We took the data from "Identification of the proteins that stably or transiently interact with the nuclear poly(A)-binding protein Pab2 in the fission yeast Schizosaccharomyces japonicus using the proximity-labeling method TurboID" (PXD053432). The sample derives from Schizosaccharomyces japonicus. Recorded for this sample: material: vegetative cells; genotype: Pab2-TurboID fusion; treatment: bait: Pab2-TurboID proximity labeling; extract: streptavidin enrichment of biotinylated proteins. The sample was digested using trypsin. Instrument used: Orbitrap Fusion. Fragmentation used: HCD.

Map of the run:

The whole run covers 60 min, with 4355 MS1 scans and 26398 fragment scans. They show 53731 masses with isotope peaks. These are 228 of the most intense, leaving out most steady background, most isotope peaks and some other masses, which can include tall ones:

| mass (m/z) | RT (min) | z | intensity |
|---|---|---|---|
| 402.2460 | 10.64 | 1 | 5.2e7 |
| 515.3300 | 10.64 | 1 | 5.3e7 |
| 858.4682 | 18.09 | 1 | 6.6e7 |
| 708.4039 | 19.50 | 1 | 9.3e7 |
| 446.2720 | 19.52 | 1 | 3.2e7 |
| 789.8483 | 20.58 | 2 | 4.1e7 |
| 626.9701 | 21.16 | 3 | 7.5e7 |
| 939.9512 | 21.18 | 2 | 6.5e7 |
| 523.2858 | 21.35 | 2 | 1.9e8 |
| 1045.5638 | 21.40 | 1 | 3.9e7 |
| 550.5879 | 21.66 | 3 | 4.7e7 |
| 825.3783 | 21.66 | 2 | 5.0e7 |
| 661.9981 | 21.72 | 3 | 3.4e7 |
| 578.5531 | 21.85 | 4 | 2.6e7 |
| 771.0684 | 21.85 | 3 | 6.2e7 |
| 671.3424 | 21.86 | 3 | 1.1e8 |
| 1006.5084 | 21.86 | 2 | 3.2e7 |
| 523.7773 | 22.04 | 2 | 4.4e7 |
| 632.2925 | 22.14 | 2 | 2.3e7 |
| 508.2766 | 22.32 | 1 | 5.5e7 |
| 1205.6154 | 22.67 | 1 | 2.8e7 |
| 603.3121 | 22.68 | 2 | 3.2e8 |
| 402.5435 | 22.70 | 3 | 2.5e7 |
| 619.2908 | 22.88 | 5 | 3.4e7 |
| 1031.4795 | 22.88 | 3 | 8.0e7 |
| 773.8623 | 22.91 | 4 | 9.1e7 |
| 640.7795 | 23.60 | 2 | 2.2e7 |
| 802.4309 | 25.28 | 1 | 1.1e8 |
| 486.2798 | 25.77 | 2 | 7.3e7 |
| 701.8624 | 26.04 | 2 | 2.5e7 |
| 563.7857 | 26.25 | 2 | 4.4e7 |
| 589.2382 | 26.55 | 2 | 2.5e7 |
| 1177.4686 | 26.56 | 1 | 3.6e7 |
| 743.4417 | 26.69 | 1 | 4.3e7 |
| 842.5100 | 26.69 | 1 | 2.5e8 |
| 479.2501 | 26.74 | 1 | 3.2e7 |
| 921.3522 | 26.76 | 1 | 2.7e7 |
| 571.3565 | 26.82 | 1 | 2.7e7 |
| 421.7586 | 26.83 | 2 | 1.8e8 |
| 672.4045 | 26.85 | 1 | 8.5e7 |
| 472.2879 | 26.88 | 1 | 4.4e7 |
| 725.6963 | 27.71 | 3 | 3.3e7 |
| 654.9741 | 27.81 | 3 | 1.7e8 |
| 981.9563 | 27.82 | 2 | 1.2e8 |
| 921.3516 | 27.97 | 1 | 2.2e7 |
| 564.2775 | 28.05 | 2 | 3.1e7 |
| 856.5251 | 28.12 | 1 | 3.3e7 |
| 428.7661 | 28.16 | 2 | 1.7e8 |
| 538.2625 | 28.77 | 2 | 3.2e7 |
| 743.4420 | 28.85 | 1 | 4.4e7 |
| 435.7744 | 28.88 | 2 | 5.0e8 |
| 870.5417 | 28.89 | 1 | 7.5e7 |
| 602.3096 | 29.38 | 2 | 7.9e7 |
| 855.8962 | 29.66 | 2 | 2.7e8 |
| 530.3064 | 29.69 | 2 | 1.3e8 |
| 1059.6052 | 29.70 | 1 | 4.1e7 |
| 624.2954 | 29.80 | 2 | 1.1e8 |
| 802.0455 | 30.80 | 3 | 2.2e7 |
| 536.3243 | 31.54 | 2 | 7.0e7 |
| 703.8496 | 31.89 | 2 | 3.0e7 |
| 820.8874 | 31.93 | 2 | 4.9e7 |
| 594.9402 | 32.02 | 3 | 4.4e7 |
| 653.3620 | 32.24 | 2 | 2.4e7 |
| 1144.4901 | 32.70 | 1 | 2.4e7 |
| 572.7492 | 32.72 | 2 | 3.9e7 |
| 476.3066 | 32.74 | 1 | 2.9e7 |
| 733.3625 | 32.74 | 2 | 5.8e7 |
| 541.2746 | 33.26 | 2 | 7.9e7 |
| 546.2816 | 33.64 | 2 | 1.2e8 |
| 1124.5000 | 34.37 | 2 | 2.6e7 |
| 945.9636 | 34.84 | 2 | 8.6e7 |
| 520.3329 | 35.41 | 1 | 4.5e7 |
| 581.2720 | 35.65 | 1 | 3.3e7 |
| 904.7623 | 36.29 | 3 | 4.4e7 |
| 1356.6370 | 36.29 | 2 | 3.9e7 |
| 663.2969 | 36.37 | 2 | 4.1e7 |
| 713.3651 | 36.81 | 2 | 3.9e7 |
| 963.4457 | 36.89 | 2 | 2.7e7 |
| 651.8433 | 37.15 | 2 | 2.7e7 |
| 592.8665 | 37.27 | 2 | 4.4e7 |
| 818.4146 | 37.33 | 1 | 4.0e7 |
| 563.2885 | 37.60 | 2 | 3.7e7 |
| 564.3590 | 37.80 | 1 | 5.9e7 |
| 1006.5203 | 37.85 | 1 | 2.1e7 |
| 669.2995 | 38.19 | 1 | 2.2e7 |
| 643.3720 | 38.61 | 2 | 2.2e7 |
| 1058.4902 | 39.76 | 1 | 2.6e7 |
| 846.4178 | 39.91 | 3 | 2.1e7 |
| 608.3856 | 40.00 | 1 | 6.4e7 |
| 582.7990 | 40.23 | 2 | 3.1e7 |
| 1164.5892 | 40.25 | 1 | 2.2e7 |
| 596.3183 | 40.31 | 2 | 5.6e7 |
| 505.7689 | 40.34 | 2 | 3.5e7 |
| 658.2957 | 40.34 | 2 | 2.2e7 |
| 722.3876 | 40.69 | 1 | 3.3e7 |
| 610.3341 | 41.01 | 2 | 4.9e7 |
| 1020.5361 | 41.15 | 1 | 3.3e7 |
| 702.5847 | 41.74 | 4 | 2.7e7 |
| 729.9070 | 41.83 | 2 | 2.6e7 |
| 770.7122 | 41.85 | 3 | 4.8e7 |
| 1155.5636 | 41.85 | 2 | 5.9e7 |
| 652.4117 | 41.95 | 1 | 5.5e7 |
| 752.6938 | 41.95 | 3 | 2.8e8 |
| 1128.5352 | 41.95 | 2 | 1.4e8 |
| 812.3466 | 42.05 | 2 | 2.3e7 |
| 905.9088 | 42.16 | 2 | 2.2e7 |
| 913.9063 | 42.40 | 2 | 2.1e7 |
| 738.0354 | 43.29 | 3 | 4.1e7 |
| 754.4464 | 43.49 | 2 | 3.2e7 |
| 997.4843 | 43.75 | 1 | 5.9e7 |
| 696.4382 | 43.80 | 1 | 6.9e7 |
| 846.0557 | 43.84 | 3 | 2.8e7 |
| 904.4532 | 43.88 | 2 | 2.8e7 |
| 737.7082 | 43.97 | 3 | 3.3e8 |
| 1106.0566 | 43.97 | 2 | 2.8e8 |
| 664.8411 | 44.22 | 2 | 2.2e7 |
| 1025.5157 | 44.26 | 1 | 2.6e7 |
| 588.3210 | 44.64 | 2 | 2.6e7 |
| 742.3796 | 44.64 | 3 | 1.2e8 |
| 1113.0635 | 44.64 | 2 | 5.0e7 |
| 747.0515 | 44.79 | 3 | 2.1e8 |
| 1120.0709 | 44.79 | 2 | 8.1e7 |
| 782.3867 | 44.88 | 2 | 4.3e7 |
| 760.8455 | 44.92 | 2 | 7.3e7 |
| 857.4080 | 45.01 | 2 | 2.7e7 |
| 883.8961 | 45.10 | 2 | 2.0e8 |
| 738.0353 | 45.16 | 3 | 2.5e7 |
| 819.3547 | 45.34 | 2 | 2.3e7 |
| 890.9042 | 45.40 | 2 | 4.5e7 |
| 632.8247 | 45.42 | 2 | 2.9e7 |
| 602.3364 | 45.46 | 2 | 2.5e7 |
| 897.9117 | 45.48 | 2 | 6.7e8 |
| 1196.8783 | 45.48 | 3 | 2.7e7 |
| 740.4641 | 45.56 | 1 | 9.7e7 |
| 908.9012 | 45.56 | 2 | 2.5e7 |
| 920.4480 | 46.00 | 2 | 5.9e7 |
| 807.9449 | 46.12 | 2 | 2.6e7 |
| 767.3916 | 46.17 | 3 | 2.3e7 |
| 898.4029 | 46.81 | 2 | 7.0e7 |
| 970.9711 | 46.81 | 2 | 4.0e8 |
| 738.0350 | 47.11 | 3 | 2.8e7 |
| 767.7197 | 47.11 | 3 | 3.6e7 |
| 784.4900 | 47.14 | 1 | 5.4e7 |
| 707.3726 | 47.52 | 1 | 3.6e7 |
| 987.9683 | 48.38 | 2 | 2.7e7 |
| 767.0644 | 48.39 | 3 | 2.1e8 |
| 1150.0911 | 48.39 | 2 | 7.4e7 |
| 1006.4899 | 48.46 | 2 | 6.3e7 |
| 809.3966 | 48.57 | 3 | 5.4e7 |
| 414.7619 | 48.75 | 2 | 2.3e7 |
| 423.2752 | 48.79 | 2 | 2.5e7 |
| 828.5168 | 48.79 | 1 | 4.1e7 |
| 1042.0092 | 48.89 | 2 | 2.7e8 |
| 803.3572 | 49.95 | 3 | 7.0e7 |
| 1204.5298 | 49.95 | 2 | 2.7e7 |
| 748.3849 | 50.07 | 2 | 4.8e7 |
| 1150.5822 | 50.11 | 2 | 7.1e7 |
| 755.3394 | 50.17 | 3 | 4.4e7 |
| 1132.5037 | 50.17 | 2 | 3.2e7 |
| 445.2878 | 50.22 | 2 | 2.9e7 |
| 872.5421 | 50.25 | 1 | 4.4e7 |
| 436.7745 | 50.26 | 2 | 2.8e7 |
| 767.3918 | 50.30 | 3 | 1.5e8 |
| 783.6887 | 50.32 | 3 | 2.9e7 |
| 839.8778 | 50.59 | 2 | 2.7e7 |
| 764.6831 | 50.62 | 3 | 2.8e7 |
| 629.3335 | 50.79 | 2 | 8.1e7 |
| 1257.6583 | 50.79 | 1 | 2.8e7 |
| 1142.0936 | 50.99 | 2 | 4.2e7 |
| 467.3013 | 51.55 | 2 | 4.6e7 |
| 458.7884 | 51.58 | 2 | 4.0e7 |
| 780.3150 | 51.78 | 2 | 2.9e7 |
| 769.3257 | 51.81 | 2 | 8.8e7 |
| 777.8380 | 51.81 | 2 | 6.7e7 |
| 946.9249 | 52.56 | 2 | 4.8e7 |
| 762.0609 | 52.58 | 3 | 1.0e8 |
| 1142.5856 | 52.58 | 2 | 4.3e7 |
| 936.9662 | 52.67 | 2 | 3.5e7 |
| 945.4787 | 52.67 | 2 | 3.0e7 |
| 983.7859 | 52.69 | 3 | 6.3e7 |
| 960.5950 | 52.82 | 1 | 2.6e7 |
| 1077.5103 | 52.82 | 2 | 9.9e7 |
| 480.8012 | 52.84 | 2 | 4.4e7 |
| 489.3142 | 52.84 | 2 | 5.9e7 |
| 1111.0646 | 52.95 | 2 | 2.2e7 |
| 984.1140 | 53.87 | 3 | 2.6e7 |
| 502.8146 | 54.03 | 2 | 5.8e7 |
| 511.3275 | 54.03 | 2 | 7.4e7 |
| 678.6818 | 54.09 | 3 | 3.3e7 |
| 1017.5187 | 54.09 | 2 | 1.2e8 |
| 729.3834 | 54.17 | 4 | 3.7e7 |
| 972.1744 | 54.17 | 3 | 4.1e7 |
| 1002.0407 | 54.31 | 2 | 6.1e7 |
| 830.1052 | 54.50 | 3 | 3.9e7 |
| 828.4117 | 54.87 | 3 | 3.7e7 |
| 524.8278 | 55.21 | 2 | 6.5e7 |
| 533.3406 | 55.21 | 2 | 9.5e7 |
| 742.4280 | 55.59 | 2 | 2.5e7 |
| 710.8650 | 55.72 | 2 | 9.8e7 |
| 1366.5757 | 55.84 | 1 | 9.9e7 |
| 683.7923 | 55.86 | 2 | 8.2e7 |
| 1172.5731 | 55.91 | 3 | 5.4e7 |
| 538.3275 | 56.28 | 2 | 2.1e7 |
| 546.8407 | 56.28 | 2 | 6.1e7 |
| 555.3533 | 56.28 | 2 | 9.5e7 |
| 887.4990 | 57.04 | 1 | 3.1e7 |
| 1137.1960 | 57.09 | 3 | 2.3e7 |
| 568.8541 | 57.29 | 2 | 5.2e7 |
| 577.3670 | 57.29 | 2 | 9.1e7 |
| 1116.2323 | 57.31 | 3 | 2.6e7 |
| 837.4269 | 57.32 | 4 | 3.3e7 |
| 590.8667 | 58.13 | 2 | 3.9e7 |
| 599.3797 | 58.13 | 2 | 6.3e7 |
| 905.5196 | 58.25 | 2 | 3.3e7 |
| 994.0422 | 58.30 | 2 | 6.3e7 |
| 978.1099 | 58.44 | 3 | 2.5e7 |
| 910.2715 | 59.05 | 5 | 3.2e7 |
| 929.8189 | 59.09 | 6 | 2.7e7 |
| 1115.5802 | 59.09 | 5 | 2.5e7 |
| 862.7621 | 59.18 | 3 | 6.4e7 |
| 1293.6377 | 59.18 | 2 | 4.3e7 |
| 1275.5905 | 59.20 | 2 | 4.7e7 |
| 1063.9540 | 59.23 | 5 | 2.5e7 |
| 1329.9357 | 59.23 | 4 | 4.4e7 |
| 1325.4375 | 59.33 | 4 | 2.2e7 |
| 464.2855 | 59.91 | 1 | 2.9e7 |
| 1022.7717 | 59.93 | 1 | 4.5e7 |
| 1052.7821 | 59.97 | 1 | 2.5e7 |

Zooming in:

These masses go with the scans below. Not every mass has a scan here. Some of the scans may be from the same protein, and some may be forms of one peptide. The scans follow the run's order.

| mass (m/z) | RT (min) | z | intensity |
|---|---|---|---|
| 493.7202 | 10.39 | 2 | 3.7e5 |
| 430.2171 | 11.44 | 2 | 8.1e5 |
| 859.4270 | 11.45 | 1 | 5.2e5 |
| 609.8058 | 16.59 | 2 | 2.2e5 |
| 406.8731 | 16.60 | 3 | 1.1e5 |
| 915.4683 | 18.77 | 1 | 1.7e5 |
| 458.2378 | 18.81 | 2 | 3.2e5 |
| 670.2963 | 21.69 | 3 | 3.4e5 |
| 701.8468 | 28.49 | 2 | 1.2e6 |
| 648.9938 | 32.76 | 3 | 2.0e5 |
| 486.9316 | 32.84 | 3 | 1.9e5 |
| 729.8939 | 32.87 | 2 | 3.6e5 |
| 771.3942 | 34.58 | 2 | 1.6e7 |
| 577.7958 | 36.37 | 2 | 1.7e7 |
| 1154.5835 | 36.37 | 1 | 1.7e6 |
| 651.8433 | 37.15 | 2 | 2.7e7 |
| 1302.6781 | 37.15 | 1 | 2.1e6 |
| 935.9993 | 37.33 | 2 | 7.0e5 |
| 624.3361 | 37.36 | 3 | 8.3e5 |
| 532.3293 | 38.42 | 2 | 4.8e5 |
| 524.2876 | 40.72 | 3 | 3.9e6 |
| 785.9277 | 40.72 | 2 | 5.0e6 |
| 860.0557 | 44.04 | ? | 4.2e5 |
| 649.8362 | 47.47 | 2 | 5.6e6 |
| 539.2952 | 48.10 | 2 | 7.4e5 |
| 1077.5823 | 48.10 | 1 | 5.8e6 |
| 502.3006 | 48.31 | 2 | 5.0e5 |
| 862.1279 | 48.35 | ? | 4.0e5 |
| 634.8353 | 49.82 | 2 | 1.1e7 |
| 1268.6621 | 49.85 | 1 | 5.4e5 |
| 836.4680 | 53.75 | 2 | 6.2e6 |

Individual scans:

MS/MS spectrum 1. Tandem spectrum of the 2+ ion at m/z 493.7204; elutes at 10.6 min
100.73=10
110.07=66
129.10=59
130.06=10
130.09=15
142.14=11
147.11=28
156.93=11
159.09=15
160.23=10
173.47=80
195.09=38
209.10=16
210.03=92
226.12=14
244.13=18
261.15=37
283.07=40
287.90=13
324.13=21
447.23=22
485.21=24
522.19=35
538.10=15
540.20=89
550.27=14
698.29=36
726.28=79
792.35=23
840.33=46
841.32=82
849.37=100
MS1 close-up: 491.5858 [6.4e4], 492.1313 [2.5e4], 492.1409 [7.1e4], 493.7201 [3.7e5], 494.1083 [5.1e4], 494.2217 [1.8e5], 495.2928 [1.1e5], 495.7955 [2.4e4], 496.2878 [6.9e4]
Possible peptides:
- HGESEWNK | high, 99%
From: Phosphoglycerate mutase (gpm1, B6JZG9)
Fragment ions: 110.07 (imm(H)), 129.10 (y1-H2O), 130.09 (y1-NH3), 147.11 (y1), 159.09 (imm(W)), 195.09 (b2), 244.13 (y2-NH3), 261.15 (y2), 324.13 (b3), 447.23 (y3), 485.21 (parent-NH3²⁺), 522.19 (b5-H2O), 540.20 (b5), 698.29 (a6), 726.28 (b6), 792.35 (y6), 840.33 (b7), 849.37 (y7)

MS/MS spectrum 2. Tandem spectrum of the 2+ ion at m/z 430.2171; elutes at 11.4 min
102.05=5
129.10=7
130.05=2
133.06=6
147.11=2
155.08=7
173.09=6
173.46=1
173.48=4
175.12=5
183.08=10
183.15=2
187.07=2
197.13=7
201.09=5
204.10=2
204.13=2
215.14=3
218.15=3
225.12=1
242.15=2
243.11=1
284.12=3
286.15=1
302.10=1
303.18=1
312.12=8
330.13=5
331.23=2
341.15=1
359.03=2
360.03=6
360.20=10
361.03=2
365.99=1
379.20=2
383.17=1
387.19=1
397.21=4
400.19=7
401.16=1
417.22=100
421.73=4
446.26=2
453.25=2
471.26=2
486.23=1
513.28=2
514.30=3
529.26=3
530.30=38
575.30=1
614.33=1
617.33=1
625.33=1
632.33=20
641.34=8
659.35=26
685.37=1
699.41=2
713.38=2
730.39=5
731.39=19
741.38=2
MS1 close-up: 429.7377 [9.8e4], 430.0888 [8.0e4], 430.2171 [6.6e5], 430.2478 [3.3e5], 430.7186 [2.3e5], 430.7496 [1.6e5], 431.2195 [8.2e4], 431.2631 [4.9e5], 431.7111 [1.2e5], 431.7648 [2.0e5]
Possible peptides:
- EAEIGGQR | high, 99%
From: Phosphoglycerate mutase (gpm1, B6JZG9)
Fragment ions: 102.05 (a1), 173.09 (a2), 175.12 (y1), 183.08 (b2-H2O), 201.09 (b2), 243.11 (GGQ internal), 286.15 (y2-NH3), 303.18 (y2), 312.12 (b3-H2O), 330.13 (b3), 360.20 (y3), 400.19 (y4-NH3), 417.22 (y4), 513.28 (y5-NH3), 530.30 (y5), 641.34 (y6-H2O), 659.35 (y6), 730.39 (y7)

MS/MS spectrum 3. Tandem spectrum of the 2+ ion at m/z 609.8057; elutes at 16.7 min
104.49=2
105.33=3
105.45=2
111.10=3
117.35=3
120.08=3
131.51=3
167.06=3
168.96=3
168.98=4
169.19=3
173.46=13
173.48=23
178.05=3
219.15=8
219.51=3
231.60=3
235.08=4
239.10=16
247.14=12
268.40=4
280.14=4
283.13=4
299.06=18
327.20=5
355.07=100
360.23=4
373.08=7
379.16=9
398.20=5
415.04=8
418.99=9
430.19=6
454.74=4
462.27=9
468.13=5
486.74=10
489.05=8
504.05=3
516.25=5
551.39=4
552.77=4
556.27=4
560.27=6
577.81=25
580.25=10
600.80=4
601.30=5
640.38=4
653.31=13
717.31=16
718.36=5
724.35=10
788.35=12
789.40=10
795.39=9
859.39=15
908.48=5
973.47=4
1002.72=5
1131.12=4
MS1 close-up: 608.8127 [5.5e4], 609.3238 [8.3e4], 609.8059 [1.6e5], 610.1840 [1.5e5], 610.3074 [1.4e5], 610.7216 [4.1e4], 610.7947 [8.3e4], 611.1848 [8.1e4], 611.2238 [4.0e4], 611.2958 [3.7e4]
Possible peptides:
- VFIAAHGNSM[+15.9949]R | high, 99%
From: Phosphoglycerate mutase (gpm1, B6JZG9)
Fragment ions: 120.08 (imm(F)), 219.15 (a2), 247.14 (b2), 280.14 (AAH internal), 360.23 (b3), 398.20 (y8-CH4SO²⁺), 430.19 (y8²⁺), 454.74 (y9-CH4SO²⁺), 486.74 (y9²⁺), 516.25 (y5-CH4SO), 560.27 (y10²⁺), 577.81 (parent-CH4SO²⁺), 580.25 (y5), 600.80 (parent-H2O²⁺), 601.30 (parent-NH3²⁺), 653.31 (y6-CH4SO), 717.31 (y6), 724.35 (y7-CH4SO), 788.35 (y7), 795.39 (y8-CH4SO), 859.39 (y8), 908.48 (y9-CH4SO)

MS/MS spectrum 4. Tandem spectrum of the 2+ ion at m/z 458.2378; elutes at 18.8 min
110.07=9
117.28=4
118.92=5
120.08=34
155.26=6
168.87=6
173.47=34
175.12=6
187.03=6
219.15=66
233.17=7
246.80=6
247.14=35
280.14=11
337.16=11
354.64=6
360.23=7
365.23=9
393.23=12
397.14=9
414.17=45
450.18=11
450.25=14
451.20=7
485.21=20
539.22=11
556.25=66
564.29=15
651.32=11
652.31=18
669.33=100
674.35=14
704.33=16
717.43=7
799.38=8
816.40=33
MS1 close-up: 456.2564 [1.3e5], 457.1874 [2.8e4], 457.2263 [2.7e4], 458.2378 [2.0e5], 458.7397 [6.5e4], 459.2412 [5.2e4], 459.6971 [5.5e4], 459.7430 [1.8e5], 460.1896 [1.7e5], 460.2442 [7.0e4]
Relative to scan 3, this peptide measures about 303.14 Da lighter. The peaks in common include that scan's b2 and b3. Shifted by that mass: scan 3's y6 to 414.17 (y4 here), y7 to 485.21 (y5 here), y8 to 556.25 (y6 here).
Possible peptides:
- VFIAAHGNS | high, 99%
From: Phosphoglycerate mutase (gpm1, B6JZG9)
Fragment ions: 110.07 (imm(H)), 120.08 (imm(F)), 219.15 (a2), 247.14 (b2), 280.14 (AAH internal), 337.16 (AAHG internal), 360.23 (b3), 393.23 (IAAH internal), 397.14 (y4-NH3), 414.17 (y4), 485.21 (y5), 539.22 (y6-NH3), 556.25 (y6), 651.32 (y7-H2O), 652.31 (y7-NH3), 669.33 (y7), 799.38 (y8-NH3), 816.40 (y8)

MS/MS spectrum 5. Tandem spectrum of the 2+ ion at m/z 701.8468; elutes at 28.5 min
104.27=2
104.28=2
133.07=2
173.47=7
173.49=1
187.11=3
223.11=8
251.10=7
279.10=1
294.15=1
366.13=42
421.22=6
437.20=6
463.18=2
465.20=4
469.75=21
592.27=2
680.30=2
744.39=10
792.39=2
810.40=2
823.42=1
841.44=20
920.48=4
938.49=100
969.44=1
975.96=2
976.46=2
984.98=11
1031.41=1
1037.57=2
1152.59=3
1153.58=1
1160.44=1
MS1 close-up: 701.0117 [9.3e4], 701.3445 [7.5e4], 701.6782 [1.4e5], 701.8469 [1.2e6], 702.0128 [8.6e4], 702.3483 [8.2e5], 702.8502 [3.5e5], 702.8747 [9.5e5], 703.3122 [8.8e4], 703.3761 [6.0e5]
Possible peptides:
- SYDVPPPNGESLK | fairly high, 90%
From: Phosphoglycerate mutase (gpm1, B6JZG9)
Fragment ions: 223.11 (a2), 251.10 (b2), 279.10 (YD internal), 366.13 (b3), 421.22 (y8²⁺), 437.20 (a4), 465.20 (b4), 469.75 (y9²⁺), 744.39 (y7), 823.42 (y8-H2O), 841.44 (y8), 920.48 (y9-H2O), 938.49 (y9), 1037.57 (y10), 1152.59 (y11)

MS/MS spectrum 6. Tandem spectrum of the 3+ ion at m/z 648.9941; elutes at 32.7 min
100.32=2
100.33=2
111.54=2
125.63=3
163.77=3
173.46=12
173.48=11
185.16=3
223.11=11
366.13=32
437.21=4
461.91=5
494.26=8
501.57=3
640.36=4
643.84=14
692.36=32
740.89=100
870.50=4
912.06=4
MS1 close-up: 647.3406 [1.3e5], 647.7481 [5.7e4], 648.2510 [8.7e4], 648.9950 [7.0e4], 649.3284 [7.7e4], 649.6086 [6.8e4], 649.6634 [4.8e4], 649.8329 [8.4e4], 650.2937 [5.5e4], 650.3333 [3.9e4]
Compared with scan 5, the neutral mass is about 542.28 Da heavier. Shared peaks include that scan's b3. Shifted by that mass, divided by the ion's charge: scan 5's y8²⁺ to 692.36 (y13²⁺ here), y9²⁺ to 740.89 (y14²⁺ here).
Possible peptides:
- SYDVPPPNGESLKDTVAR | low, 60%
- other | low, 40%
From: Phosphoglycerate mutase (gpm1, B6JZG9), if the peptide is right
Fragment ions: 223.11 (a2), 366.13 (b3), 643.84 (y12²⁺), 692.36 (y13²⁺), 740.89 (y14²⁺)

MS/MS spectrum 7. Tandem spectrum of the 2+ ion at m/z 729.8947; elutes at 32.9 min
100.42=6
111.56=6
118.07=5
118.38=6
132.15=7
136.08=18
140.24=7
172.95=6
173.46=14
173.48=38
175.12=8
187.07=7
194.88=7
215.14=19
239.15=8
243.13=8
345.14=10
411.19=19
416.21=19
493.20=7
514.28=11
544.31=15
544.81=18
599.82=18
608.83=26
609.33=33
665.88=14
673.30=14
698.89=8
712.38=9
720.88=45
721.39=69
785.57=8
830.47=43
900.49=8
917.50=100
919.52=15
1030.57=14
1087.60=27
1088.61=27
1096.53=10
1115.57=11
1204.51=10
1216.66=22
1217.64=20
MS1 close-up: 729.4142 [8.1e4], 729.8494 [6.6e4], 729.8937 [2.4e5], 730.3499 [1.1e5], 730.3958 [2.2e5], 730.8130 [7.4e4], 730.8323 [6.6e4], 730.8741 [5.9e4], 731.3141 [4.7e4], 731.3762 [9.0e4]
Possible peptides:
- ELEGLSGEEIVKR | high, 99%
From: Phosphoglycerate mutase (gpm1, B6JZG9)
Fragment ions: 175.12 (y1), 187.07 (EG internal), 215.14 (a2), 243.13 (b2), 411.19 (b4-H2O), 544.31 (y10²⁺), 544.81 (y10²⁺ M+1), 599.82 (y11-H2O²⁺), 608.83 (y11²⁺), 609.33 (y11²⁺ M+1), 720.88 (parent-H2O²⁺), 721.39 (parent-NH3²⁺), 830.47 (y7), 900.49 (y8-NH3), 917.50 (y8), 1030.57 (y9), 1087.60 (y10), 1216.66 (y11)

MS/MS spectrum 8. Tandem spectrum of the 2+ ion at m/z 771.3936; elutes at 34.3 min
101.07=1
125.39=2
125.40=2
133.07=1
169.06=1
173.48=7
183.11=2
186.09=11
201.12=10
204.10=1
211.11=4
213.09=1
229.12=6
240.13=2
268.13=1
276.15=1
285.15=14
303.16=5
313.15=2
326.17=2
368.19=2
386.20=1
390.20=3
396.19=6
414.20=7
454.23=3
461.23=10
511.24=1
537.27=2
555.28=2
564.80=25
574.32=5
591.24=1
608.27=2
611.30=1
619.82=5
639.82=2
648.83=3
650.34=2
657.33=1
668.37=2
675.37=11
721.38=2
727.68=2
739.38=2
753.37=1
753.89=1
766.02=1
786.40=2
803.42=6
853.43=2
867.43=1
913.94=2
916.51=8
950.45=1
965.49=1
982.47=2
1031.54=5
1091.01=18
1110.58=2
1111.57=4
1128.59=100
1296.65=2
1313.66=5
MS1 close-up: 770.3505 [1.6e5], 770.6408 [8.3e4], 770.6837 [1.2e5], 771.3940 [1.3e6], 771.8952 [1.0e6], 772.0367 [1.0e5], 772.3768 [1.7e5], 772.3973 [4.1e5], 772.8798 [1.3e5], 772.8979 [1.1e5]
Possible peptides:
- EVGQPDLQTIANEK | high, 99%
From: Phosphoglycerate mutase (gpm1, B6JZG9)
Fragment ions: 101.07 (imm(Q)), 186.09 (GQ internal), 201.12 (a2), 211.11 (b2-H2O), 213.09 (PD internal), 229.12 (b2), 268.13 (b3-H2O), 276.15 (y2), 285.15 (VGQ internal), 326.17 (PDL internal), 386.20 (a4), 390.20 (y3), 396.19 (b4-H2O), 414.20 (b4), 454.23 (QPDL internal), 461.23 (y4), 511.24 (b5), 555.28 (PDLQT internal), 564.80 (y10²⁺), 574.32 (y5), 608.27 (b6-H2O), 619.82 (y11-H2O²⁺), 648.83 (y12-NH3²⁺), 657.33 (y12²⁺), 675.37 (y6), 786.40 (y7-NH3), 803.42 (y7), 867.43 (b8), 916.51 (y8), 950.45 (b9-H2O), 1031.54 (y9), 1110.58 (y10-H2O), 1111.57 (y10-NH3), 1128.59 (y10), 1296.65 (y12-NH3), 1313.66 (y12)

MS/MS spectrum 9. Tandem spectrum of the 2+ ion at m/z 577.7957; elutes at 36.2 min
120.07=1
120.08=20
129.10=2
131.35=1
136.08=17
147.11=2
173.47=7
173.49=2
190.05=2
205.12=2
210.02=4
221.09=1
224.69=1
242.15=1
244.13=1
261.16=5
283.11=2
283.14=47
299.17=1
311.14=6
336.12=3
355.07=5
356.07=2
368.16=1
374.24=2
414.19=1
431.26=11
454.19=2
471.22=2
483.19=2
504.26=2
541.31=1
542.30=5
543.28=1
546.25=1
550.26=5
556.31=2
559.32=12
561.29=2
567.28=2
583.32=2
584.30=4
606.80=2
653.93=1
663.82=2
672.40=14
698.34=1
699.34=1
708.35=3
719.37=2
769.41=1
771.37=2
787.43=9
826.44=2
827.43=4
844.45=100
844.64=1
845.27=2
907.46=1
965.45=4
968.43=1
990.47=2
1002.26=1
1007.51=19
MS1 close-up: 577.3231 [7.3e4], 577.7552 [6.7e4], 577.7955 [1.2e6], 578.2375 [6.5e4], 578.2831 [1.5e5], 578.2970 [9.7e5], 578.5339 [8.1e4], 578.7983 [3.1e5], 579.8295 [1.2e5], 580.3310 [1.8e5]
Possible peptides:
- FYGDLQGLNK | high, 99%
From: Phosphoglycerate mutase (gpm1, B6JZG9)
Fragment ions: 120.08 (imm(F)), 129.10 (y1-H2O), 136.08 (imm(Y)), 147.11 (y1), 221.09 (YG internal), 242.15 (LQ internal), 244.13 (y2-NH3), 261.16 (y2), 283.14 (a2), 299.17 (LQG internal), 311.14 (b2), 336.12 (YGD internal), 368.16 (b3), 374.24 (y3), 431.26 (y4), 483.19 (b4), 504.26 (y9²⁺), 542.30 (y5-NH3), 559.32 (y5), 672.40 (y6), 769.41 (y7-H2O), 787.43 (y7), 826.44 (y8-H2O), 827.43 (y8-NH3), 844.45 (y8), 990.47 (b9-H2O), 1007.51 (y9)

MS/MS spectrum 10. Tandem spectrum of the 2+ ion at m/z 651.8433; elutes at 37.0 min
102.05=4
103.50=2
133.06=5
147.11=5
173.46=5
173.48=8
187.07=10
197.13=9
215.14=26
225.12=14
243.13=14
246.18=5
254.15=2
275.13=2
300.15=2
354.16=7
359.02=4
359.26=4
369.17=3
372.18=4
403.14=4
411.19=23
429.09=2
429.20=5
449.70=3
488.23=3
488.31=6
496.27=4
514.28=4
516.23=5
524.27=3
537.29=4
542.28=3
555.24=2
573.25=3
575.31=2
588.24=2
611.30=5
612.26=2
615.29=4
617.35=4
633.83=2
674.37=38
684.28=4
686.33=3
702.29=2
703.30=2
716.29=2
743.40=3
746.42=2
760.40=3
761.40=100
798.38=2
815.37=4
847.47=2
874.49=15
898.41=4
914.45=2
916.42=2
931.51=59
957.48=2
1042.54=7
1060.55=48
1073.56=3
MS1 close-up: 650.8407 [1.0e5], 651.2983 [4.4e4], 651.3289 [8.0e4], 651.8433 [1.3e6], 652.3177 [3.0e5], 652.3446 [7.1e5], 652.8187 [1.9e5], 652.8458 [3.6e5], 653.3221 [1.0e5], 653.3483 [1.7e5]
Compared with scan 7, this peptide measures about 156.10 Da lighter. The peaks in common include that scan's b2. Shifted by that mass: scan 7's y7 to 674.37 (y6 here), y8 to 761.40 (y7 here), y9 to 874.49 (y8 here), y10 to 931.51 (y9 here), y11 to 1060.55 (y10 here).
Possible peptides:
- ELEGLSGEEIVK | high, 99%
From: Phosphoglycerate mutase (gpm1, B6JZG9)
Fragment ions: 102.05 (a1), 147.11 (y1), 187.07 (EG internal), 215.14 (a2), 225.12 (b2-H2O), 243.13 (b2), 246.18 (y2), 300.15 (LEG internal), 354.16 (b3-H2O), 359.26 (y3), 372.18 (b3), 403.14 (SGEE internal), 411.19 (b4-H2O), 429.20 (b4), 488.31 (y4), 514.28 (a5), 524.27 (b5-H2O), 542.28 (b5), 611.30 (b6-H2O), 617.35 (y5), 674.37 (y6), 686.33 (b7), 743.40 (y7-H2O), 761.40 (y7), 815.37 (b8), 874.49 (y8), 931.51 (y9), 1042.54 (y10-H2O), 1060.55 (y10)

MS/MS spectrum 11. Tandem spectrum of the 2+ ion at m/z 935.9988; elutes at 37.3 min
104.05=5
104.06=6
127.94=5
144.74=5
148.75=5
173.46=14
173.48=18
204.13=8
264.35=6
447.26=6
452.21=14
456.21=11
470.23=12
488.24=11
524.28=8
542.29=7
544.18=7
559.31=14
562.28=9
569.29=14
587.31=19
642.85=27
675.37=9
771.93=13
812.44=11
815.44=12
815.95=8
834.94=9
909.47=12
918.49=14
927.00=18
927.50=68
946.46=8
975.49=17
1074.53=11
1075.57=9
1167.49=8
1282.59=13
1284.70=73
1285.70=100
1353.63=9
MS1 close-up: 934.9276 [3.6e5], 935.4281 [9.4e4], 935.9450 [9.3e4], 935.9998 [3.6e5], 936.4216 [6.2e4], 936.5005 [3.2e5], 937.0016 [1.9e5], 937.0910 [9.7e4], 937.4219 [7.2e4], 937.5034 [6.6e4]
Possible peptides:
- ELSTGVPIVYHLDKDGK | high, 99%
From: Phosphoglycerate mutase (gpm1, B6JZG9)
Fragment ions: 204.13 (y2), 447.26 (y4), 470.23 (b5-H2O), 488.24 (b5), 559.31 (a6), 562.28 (y5), 569.29 (b6-H2O), 587.31 (b6), 642.85 (y11²⁺), 675.37 (y6), 812.44 (y7), 927.00 (parent-H2O²⁺), 927.50 (parent-NH3²⁺), 975.49 (y8), 1284.70 (y11), 1285.70 (y11 M+1)

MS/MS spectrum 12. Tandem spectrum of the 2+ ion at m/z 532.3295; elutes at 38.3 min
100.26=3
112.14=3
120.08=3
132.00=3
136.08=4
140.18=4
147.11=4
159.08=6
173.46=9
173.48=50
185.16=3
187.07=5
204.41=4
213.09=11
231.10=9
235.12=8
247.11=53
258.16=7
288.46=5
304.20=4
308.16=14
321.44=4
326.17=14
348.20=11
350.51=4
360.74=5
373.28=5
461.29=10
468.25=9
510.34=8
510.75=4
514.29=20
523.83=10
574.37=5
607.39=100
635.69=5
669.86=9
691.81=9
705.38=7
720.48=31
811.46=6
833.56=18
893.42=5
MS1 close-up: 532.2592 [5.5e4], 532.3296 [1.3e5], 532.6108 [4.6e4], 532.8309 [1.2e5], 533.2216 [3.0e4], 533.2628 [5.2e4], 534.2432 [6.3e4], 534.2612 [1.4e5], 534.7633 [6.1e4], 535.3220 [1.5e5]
Possible peptides:
- ETILPHILK | high, 99%
From: Phosphoglycerate mutase (gpm1, B6JZG9)
Fragment ions: 147.11 (y1), 213.09 (b2-H2O), 231.10 (b2), 235.12 (PH internal), 304.20 (y5²⁺), 326.17 (b3-H2O), 348.20 (LPH internal), 360.74 (y6²⁺), 373.28 (y3), 461.29 (ILPH internal), 510.34 (y4), 607.39 (y5), 720.48 (y6), 833.56 (y7)

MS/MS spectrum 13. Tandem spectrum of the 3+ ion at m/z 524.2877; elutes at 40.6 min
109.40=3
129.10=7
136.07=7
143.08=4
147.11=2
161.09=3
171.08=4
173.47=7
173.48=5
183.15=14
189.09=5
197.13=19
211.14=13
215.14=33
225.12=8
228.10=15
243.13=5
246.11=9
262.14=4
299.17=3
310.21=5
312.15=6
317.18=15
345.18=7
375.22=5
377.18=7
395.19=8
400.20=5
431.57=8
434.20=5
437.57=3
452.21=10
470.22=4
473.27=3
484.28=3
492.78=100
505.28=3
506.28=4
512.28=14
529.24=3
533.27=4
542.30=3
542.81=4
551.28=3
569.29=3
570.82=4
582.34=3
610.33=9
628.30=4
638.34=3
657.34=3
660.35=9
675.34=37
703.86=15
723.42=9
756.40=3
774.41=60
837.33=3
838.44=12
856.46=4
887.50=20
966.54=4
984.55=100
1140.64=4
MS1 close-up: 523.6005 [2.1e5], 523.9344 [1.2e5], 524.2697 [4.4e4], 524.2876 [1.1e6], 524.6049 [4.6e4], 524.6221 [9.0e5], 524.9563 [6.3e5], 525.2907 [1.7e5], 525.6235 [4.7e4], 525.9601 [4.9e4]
Relative to scan 11, the neutral mass is about 300.14 Da lighter. Shifted by that mass: that scan's y4 to 147.11 (y1 here), y5 to 262.14 (y2 here), y6 to 375.22 (y3 here), y8 to 675.34 (y5 here), y11 to 984.55 (y8 here).
Possible peptides:
- ELSTGVPIVYHLDK | high, 99%
From: Phosphoglycerate mutase (gpm1, B6JZG9)
Fragment ions: 129.10 (y1-H2O), 136.07 (imm(Y)), 147.11 (y1), 161.09 (ST-CO internal), 171.08 (ST-H2O internal), 183.15 (PI-CO internal), 189.09 (ST internal), 197.13 (VP internal), 211.14 (PI internal), 215.14 (a2), 225.12 (b2-H2O), 228.10 (STG-H2O internal), 243.13 (b2), 246.11 (STG internal), 262.14 (y2), 310.21 (VPI internal), 312.15 (b3-H2O), 345.18 (STGV internal), 375.22 (y3), 400.20 (VYH internal), 470.22 (b5-H2O), 473.27 (PIVY internal), 492.78 (y8²⁺), 512.28 (y4), 529.24 (YHLD internal), 569.29 (b6-H2O), 570.82 (y10²⁺), 610.33 (PIVYH internal), 657.34 (y5-H2O), 675.34 (y5), 703.86 (b13-H2O²⁺), 723.42 (PIVYHL internal), 756.40 (y6-H2O), 774.41 (y6), 887.50 (y7), 966.54 (y8-H2O), 984.55 (y8), 1140.64 (y10)

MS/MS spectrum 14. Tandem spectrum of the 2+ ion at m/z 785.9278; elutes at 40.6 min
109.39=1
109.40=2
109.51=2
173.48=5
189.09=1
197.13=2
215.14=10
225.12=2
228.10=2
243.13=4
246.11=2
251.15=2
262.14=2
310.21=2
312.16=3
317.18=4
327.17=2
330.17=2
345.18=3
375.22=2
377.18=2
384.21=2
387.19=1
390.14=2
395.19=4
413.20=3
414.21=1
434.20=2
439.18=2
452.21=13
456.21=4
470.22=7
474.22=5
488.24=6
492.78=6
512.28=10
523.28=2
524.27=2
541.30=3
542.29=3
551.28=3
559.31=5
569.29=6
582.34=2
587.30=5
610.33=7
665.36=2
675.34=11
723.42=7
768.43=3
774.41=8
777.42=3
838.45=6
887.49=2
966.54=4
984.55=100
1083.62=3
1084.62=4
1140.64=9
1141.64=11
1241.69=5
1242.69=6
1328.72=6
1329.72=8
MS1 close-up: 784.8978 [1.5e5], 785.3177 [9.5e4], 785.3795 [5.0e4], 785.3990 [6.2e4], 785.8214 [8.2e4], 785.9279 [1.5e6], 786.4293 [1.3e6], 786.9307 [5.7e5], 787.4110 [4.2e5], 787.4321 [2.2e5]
Same neutral mass as scan 13, at another charge and at about the same time. Recurring here: that scan's y3, y4, y5, y6, y7, y8, y8²⁺ and y10.
Possible peptides:
- ELSTGVPIVYHLDK | high, 99%
From: Phosphoglycerate mutase (gpm1, B6JZG9)
Fragment ions: 189.09 (ST internal), 197.13 (VP internal), 215.14 (a2), 225.12 (b2-H2O), 228.10 (STG-H2O internal), 243.13 (b2), 246.11 (STG internal), 251.15 (HL internal), 262.14 (y2), 310.21 (VPI internal), 312.16 (b3-H2O), 330.17 (b3), 345.18 (STGV internal), 375.22 (y3), 413.20 (b4-H2O), 414.21 (YHL internal), 470.22 (b5-H2O), 488.24 (b5), 492.78 (y8²⁺), 512.28 (y4), 559.31 (a6), 569.29 (b6-H2O), 587.30 (b6), 610.33 (PIVYH internal), 675.34 (y5), 723.42 (PIVYHL internal), 774.41 (y6), 777.42 (parent-NH3²⁺), 887.49 (y7), 966.54 (y8-H2O), 984.55 (y8), 1083.62 (y9), 1140.64 (y10), 1141.64 (y10 M+1), 1241.69 (y11), 1242.69 (y11 M+1), 1328.72 (y12), 1329.72 (y12 M+1)

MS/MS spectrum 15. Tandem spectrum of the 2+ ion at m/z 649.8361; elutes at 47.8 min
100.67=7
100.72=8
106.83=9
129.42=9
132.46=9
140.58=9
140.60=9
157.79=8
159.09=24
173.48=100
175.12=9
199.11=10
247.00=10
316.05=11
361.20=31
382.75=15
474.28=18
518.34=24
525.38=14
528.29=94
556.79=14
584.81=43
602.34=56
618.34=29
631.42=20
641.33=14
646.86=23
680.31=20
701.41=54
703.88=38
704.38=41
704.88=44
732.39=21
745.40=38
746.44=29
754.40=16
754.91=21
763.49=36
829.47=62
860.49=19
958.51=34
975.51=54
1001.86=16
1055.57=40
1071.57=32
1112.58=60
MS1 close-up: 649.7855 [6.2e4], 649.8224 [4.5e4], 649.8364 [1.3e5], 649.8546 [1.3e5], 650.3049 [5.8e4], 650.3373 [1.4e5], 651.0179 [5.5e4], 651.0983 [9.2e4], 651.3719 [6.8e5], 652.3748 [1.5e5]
Possible peptides:
- WGPEQVQIWR | high, 99%
From: Phosphoglycerate mutase (gpm1, B6JZG9)
Fragment ions: 159.09 (imm(W)), 175.12 (y1), 361.20 (y2), 474.28 (y3), 528.29 (y8²⁺), 556.79 (y9²⁺), 602.34 (y4), 641.33 (parent-NH3²⁺), 680.31 (b6-NH3), 701.41 (y5), 829.47 (y6), 958.51 (y7), 1055.57 (y8), 1112.58 (y9)

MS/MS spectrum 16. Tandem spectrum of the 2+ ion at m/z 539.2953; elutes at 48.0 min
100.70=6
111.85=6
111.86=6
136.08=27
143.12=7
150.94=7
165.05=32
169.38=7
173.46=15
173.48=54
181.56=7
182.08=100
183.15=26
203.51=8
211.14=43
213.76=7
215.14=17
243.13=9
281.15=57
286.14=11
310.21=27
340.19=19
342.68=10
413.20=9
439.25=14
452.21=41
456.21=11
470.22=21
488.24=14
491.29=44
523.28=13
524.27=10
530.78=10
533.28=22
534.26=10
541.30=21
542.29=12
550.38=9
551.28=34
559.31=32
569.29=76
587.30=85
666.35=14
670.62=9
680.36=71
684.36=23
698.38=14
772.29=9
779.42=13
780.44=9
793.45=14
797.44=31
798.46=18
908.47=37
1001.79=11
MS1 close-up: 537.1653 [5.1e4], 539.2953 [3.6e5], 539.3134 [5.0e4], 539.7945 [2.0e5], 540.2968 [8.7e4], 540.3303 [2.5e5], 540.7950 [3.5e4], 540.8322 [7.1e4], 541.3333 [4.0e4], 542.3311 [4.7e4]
Relative to scan 14, the neutral mass is about 493.27 Da lighter. Recurring here: that scan's b2, b5 and b6. Moved by the same mass: that scan's y5 to 182.08 (y1 here), y6 to 281.15 (y2 here), y8 to 491.29 (y4 here).
Possible peptides:
- ELSTGVPIVY | high, 99%
From: Phosphoglycerate mutase (gpm1, B6JZG9)
Fragment ions: 136.08 (imm(Y)), 182.08 (y1), 183.15 (PI-CO internal), 211.14 (PI internal), 215.14 (a2), 243.13 (b2), 281.15 (y2), 310.21 (VPI internal), 413.20 (b4-H2O), 470.22 (b5-H2O), 488.24 (b5), 491.29 (y4), 559.31 (a6), 569.29 (b6-H2O), 587.30 (b6), 666.35 (b7-H2O), 684.36 (b7), 779.42 (b8-H2O), 797.44 (b8)

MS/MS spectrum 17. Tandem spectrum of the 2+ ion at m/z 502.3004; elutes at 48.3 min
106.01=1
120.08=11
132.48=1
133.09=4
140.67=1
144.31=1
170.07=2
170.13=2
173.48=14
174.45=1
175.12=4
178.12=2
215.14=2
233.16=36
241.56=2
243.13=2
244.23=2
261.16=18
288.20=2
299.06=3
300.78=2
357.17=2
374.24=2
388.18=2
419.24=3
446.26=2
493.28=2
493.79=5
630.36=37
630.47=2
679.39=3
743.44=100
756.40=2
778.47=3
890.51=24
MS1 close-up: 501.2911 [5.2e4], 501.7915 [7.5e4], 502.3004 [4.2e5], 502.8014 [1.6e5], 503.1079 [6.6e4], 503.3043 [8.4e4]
Possible peptides:
- LFLENVIR | high, 99%
From: Histone H4 (hhf3, B6JV96)
Fragment ions: 120.08 (imm(F)), 175.12 (y1), 215.14 (LE-CO internal), 233.16 (a2), 243.13 (LE internal), 261.16 (b2), 288.20 (y2), 357.17 (LEN internal), 374.24 (b3), 493.79 (parent-NH3²⁺), 630.36 (y5), 743.44 (y6), 890.51 (y7)

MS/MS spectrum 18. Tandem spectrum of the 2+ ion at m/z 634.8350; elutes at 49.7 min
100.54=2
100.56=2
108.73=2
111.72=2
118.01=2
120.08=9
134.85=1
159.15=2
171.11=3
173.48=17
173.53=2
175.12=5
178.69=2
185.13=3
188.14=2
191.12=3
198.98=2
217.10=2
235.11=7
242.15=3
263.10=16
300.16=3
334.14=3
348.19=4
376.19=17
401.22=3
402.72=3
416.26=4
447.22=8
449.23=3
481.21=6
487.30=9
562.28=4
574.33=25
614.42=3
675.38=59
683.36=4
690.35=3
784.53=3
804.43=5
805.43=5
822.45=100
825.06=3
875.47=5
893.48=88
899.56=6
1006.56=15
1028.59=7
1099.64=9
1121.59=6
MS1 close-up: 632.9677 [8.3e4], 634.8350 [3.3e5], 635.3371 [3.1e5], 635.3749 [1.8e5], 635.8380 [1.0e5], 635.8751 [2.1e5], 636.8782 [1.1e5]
Possible peptides:
- FDIAFTSALQR | high, 99%
From: Phosphoglycerate mutase (gpm1, B6JZG9)
Fragment ions: 120.08 (imm(F)), 175.12 (y1), 185.13 (IA internal), 235.11 (a2), 242.15 (LQ internal), 263.10 (b2), 300.16 (DIA internal), 348.19 (a3), 376.19 (b3), 402.72 (y7-H2O²⁺), 416.26 (y3), 447.22 (b4), 487.30 (y4), 574.33 (y5), 675.38 (y6), 804.43 (y7-H2O), 805.43 (y7-H2O M+1), 822.45 (y7), 875.47 (y8-H2O), 893.48 (y8), 1006.56 (y9), 1121.59 (y10)

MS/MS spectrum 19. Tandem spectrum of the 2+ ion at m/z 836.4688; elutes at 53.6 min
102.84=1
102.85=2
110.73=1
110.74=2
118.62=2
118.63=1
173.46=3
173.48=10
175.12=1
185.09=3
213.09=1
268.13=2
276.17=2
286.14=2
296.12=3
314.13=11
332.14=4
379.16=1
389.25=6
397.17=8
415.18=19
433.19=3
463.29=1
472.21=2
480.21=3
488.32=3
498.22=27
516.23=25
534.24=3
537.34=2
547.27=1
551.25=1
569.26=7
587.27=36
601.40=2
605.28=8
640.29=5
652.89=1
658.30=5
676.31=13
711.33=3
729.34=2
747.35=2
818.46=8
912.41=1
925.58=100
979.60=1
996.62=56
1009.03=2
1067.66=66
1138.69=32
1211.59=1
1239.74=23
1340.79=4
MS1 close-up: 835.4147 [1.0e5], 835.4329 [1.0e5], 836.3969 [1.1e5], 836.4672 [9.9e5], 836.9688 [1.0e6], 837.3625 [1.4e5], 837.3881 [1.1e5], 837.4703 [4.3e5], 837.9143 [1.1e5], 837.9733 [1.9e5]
Possible peptides:
- [+42.0106]-STTTTAAAPNLLVLTR | high, 99%
From: Phosphoglycerate mutase (gpm1, B6JZG9)
Fragment ions: 175.12 (y1), 213.09 (b2-H2O), 276.17 (y2), 314.13 (b3-H2O), 332.14 (b3), 389.25 (y3), 415.18 (b4-H2O), 433.19 (b4), 463.29 (y8²⁺), 488.32 (y4), 516.23 (b5-H2O), 534.24 (b5), 537.34 (PNLLV internal), 587.27 (b6-H2O), 601.40 (y5), 605.28 (b6), 658.30 (b7-H2O), 676.31 (b7), 729.34 (b8-H2O), 747.35 (b8), 925.58 (y8), 979.60 (y9-NH3), 996.62 (y9), 1067.66 (y10), 1138.69 (y11), 1239.74 (y12), 1340.79 (y13)

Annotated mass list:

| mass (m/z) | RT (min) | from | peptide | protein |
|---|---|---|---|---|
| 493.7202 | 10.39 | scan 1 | HGESEWNK | gpm1 |
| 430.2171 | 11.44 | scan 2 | EAEIGGQR | gpm1 |
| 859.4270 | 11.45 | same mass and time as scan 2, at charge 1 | EAEIGGQR | gpm1 |
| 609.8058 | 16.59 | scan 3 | VFIAAHGNSM[+15.9949]R | gpm1 |
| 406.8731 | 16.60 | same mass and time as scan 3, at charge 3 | VFIAAHGNSM[+15.9949]R | gpm1 |
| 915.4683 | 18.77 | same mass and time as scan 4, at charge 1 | VFIAAHGNS | gpm1 |
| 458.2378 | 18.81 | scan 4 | VFIAAHGNS | gpm1 |
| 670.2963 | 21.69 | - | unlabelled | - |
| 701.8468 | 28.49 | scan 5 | SYDVPPPNGESLK | gpm1 |
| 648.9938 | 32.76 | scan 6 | SYDVPPPNGESLKDTVAR (uncertain) | gpm1, if the peptide is right |
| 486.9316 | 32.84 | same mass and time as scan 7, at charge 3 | ELEGLSGEEIVKR | gpm1 |
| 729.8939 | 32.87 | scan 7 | ELEGLSGEEIVKR | gpm1 |
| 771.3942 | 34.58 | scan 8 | EVGQPDLQTIANEK | gpm1 |
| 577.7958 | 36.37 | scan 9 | FYGDLQGLNK | gpm1 |
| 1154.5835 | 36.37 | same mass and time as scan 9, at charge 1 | FYGDLQGLNK | gpm1 |
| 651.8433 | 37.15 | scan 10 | ELEGLSGEEIVK | gpm1 |
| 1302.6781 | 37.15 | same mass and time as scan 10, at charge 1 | ELEGLSGEEIVK | gpm1 |
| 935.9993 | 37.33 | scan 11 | ELSTGVPIVYHLDKDGK | gpm1 |
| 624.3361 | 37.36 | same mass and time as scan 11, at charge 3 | ELSTGVPIVYHLDKDGK | gpm1 |
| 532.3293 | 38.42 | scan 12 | ETILPHILK | gpm1 |
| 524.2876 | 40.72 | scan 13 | ELSTGVPIVYHLDK | gpm1 |
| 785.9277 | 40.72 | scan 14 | ELSTGVPIVYHLDK | gpm1 |
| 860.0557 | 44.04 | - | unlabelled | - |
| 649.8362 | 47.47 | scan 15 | WGPEQVQIWR | gpm1 |
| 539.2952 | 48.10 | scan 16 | ELSTGVPIVY | gpm1 |
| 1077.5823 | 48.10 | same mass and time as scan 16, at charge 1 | ELSTGVPIVY | gpm1 |
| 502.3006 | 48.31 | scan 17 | LFLENVIR | hhf3 |
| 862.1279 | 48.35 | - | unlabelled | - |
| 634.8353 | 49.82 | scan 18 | FDIAFTSALQR | gpm1 |
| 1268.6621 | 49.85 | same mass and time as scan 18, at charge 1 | FDIAFTSALQR | gpm1 |
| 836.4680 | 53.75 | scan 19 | [+42.0106]-STTTTAAAPNLLVLTR | gpm1 |

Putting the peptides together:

- Scans 1, 2, 3, 4, 5, 7, 8, 9, 10, 11, 12, 13, 14, 15, 16, 18 and 19: 16 peptides of Phosphoglycerate mutase (gpm1, B6JZG9). These scans cover residues 2-25, 44-51, 59-69, 80-93, 98-107, 114-123, 125-137, 149-157, 161-171 and 176-205 of its 214 residues. Scan 6 may belong here too.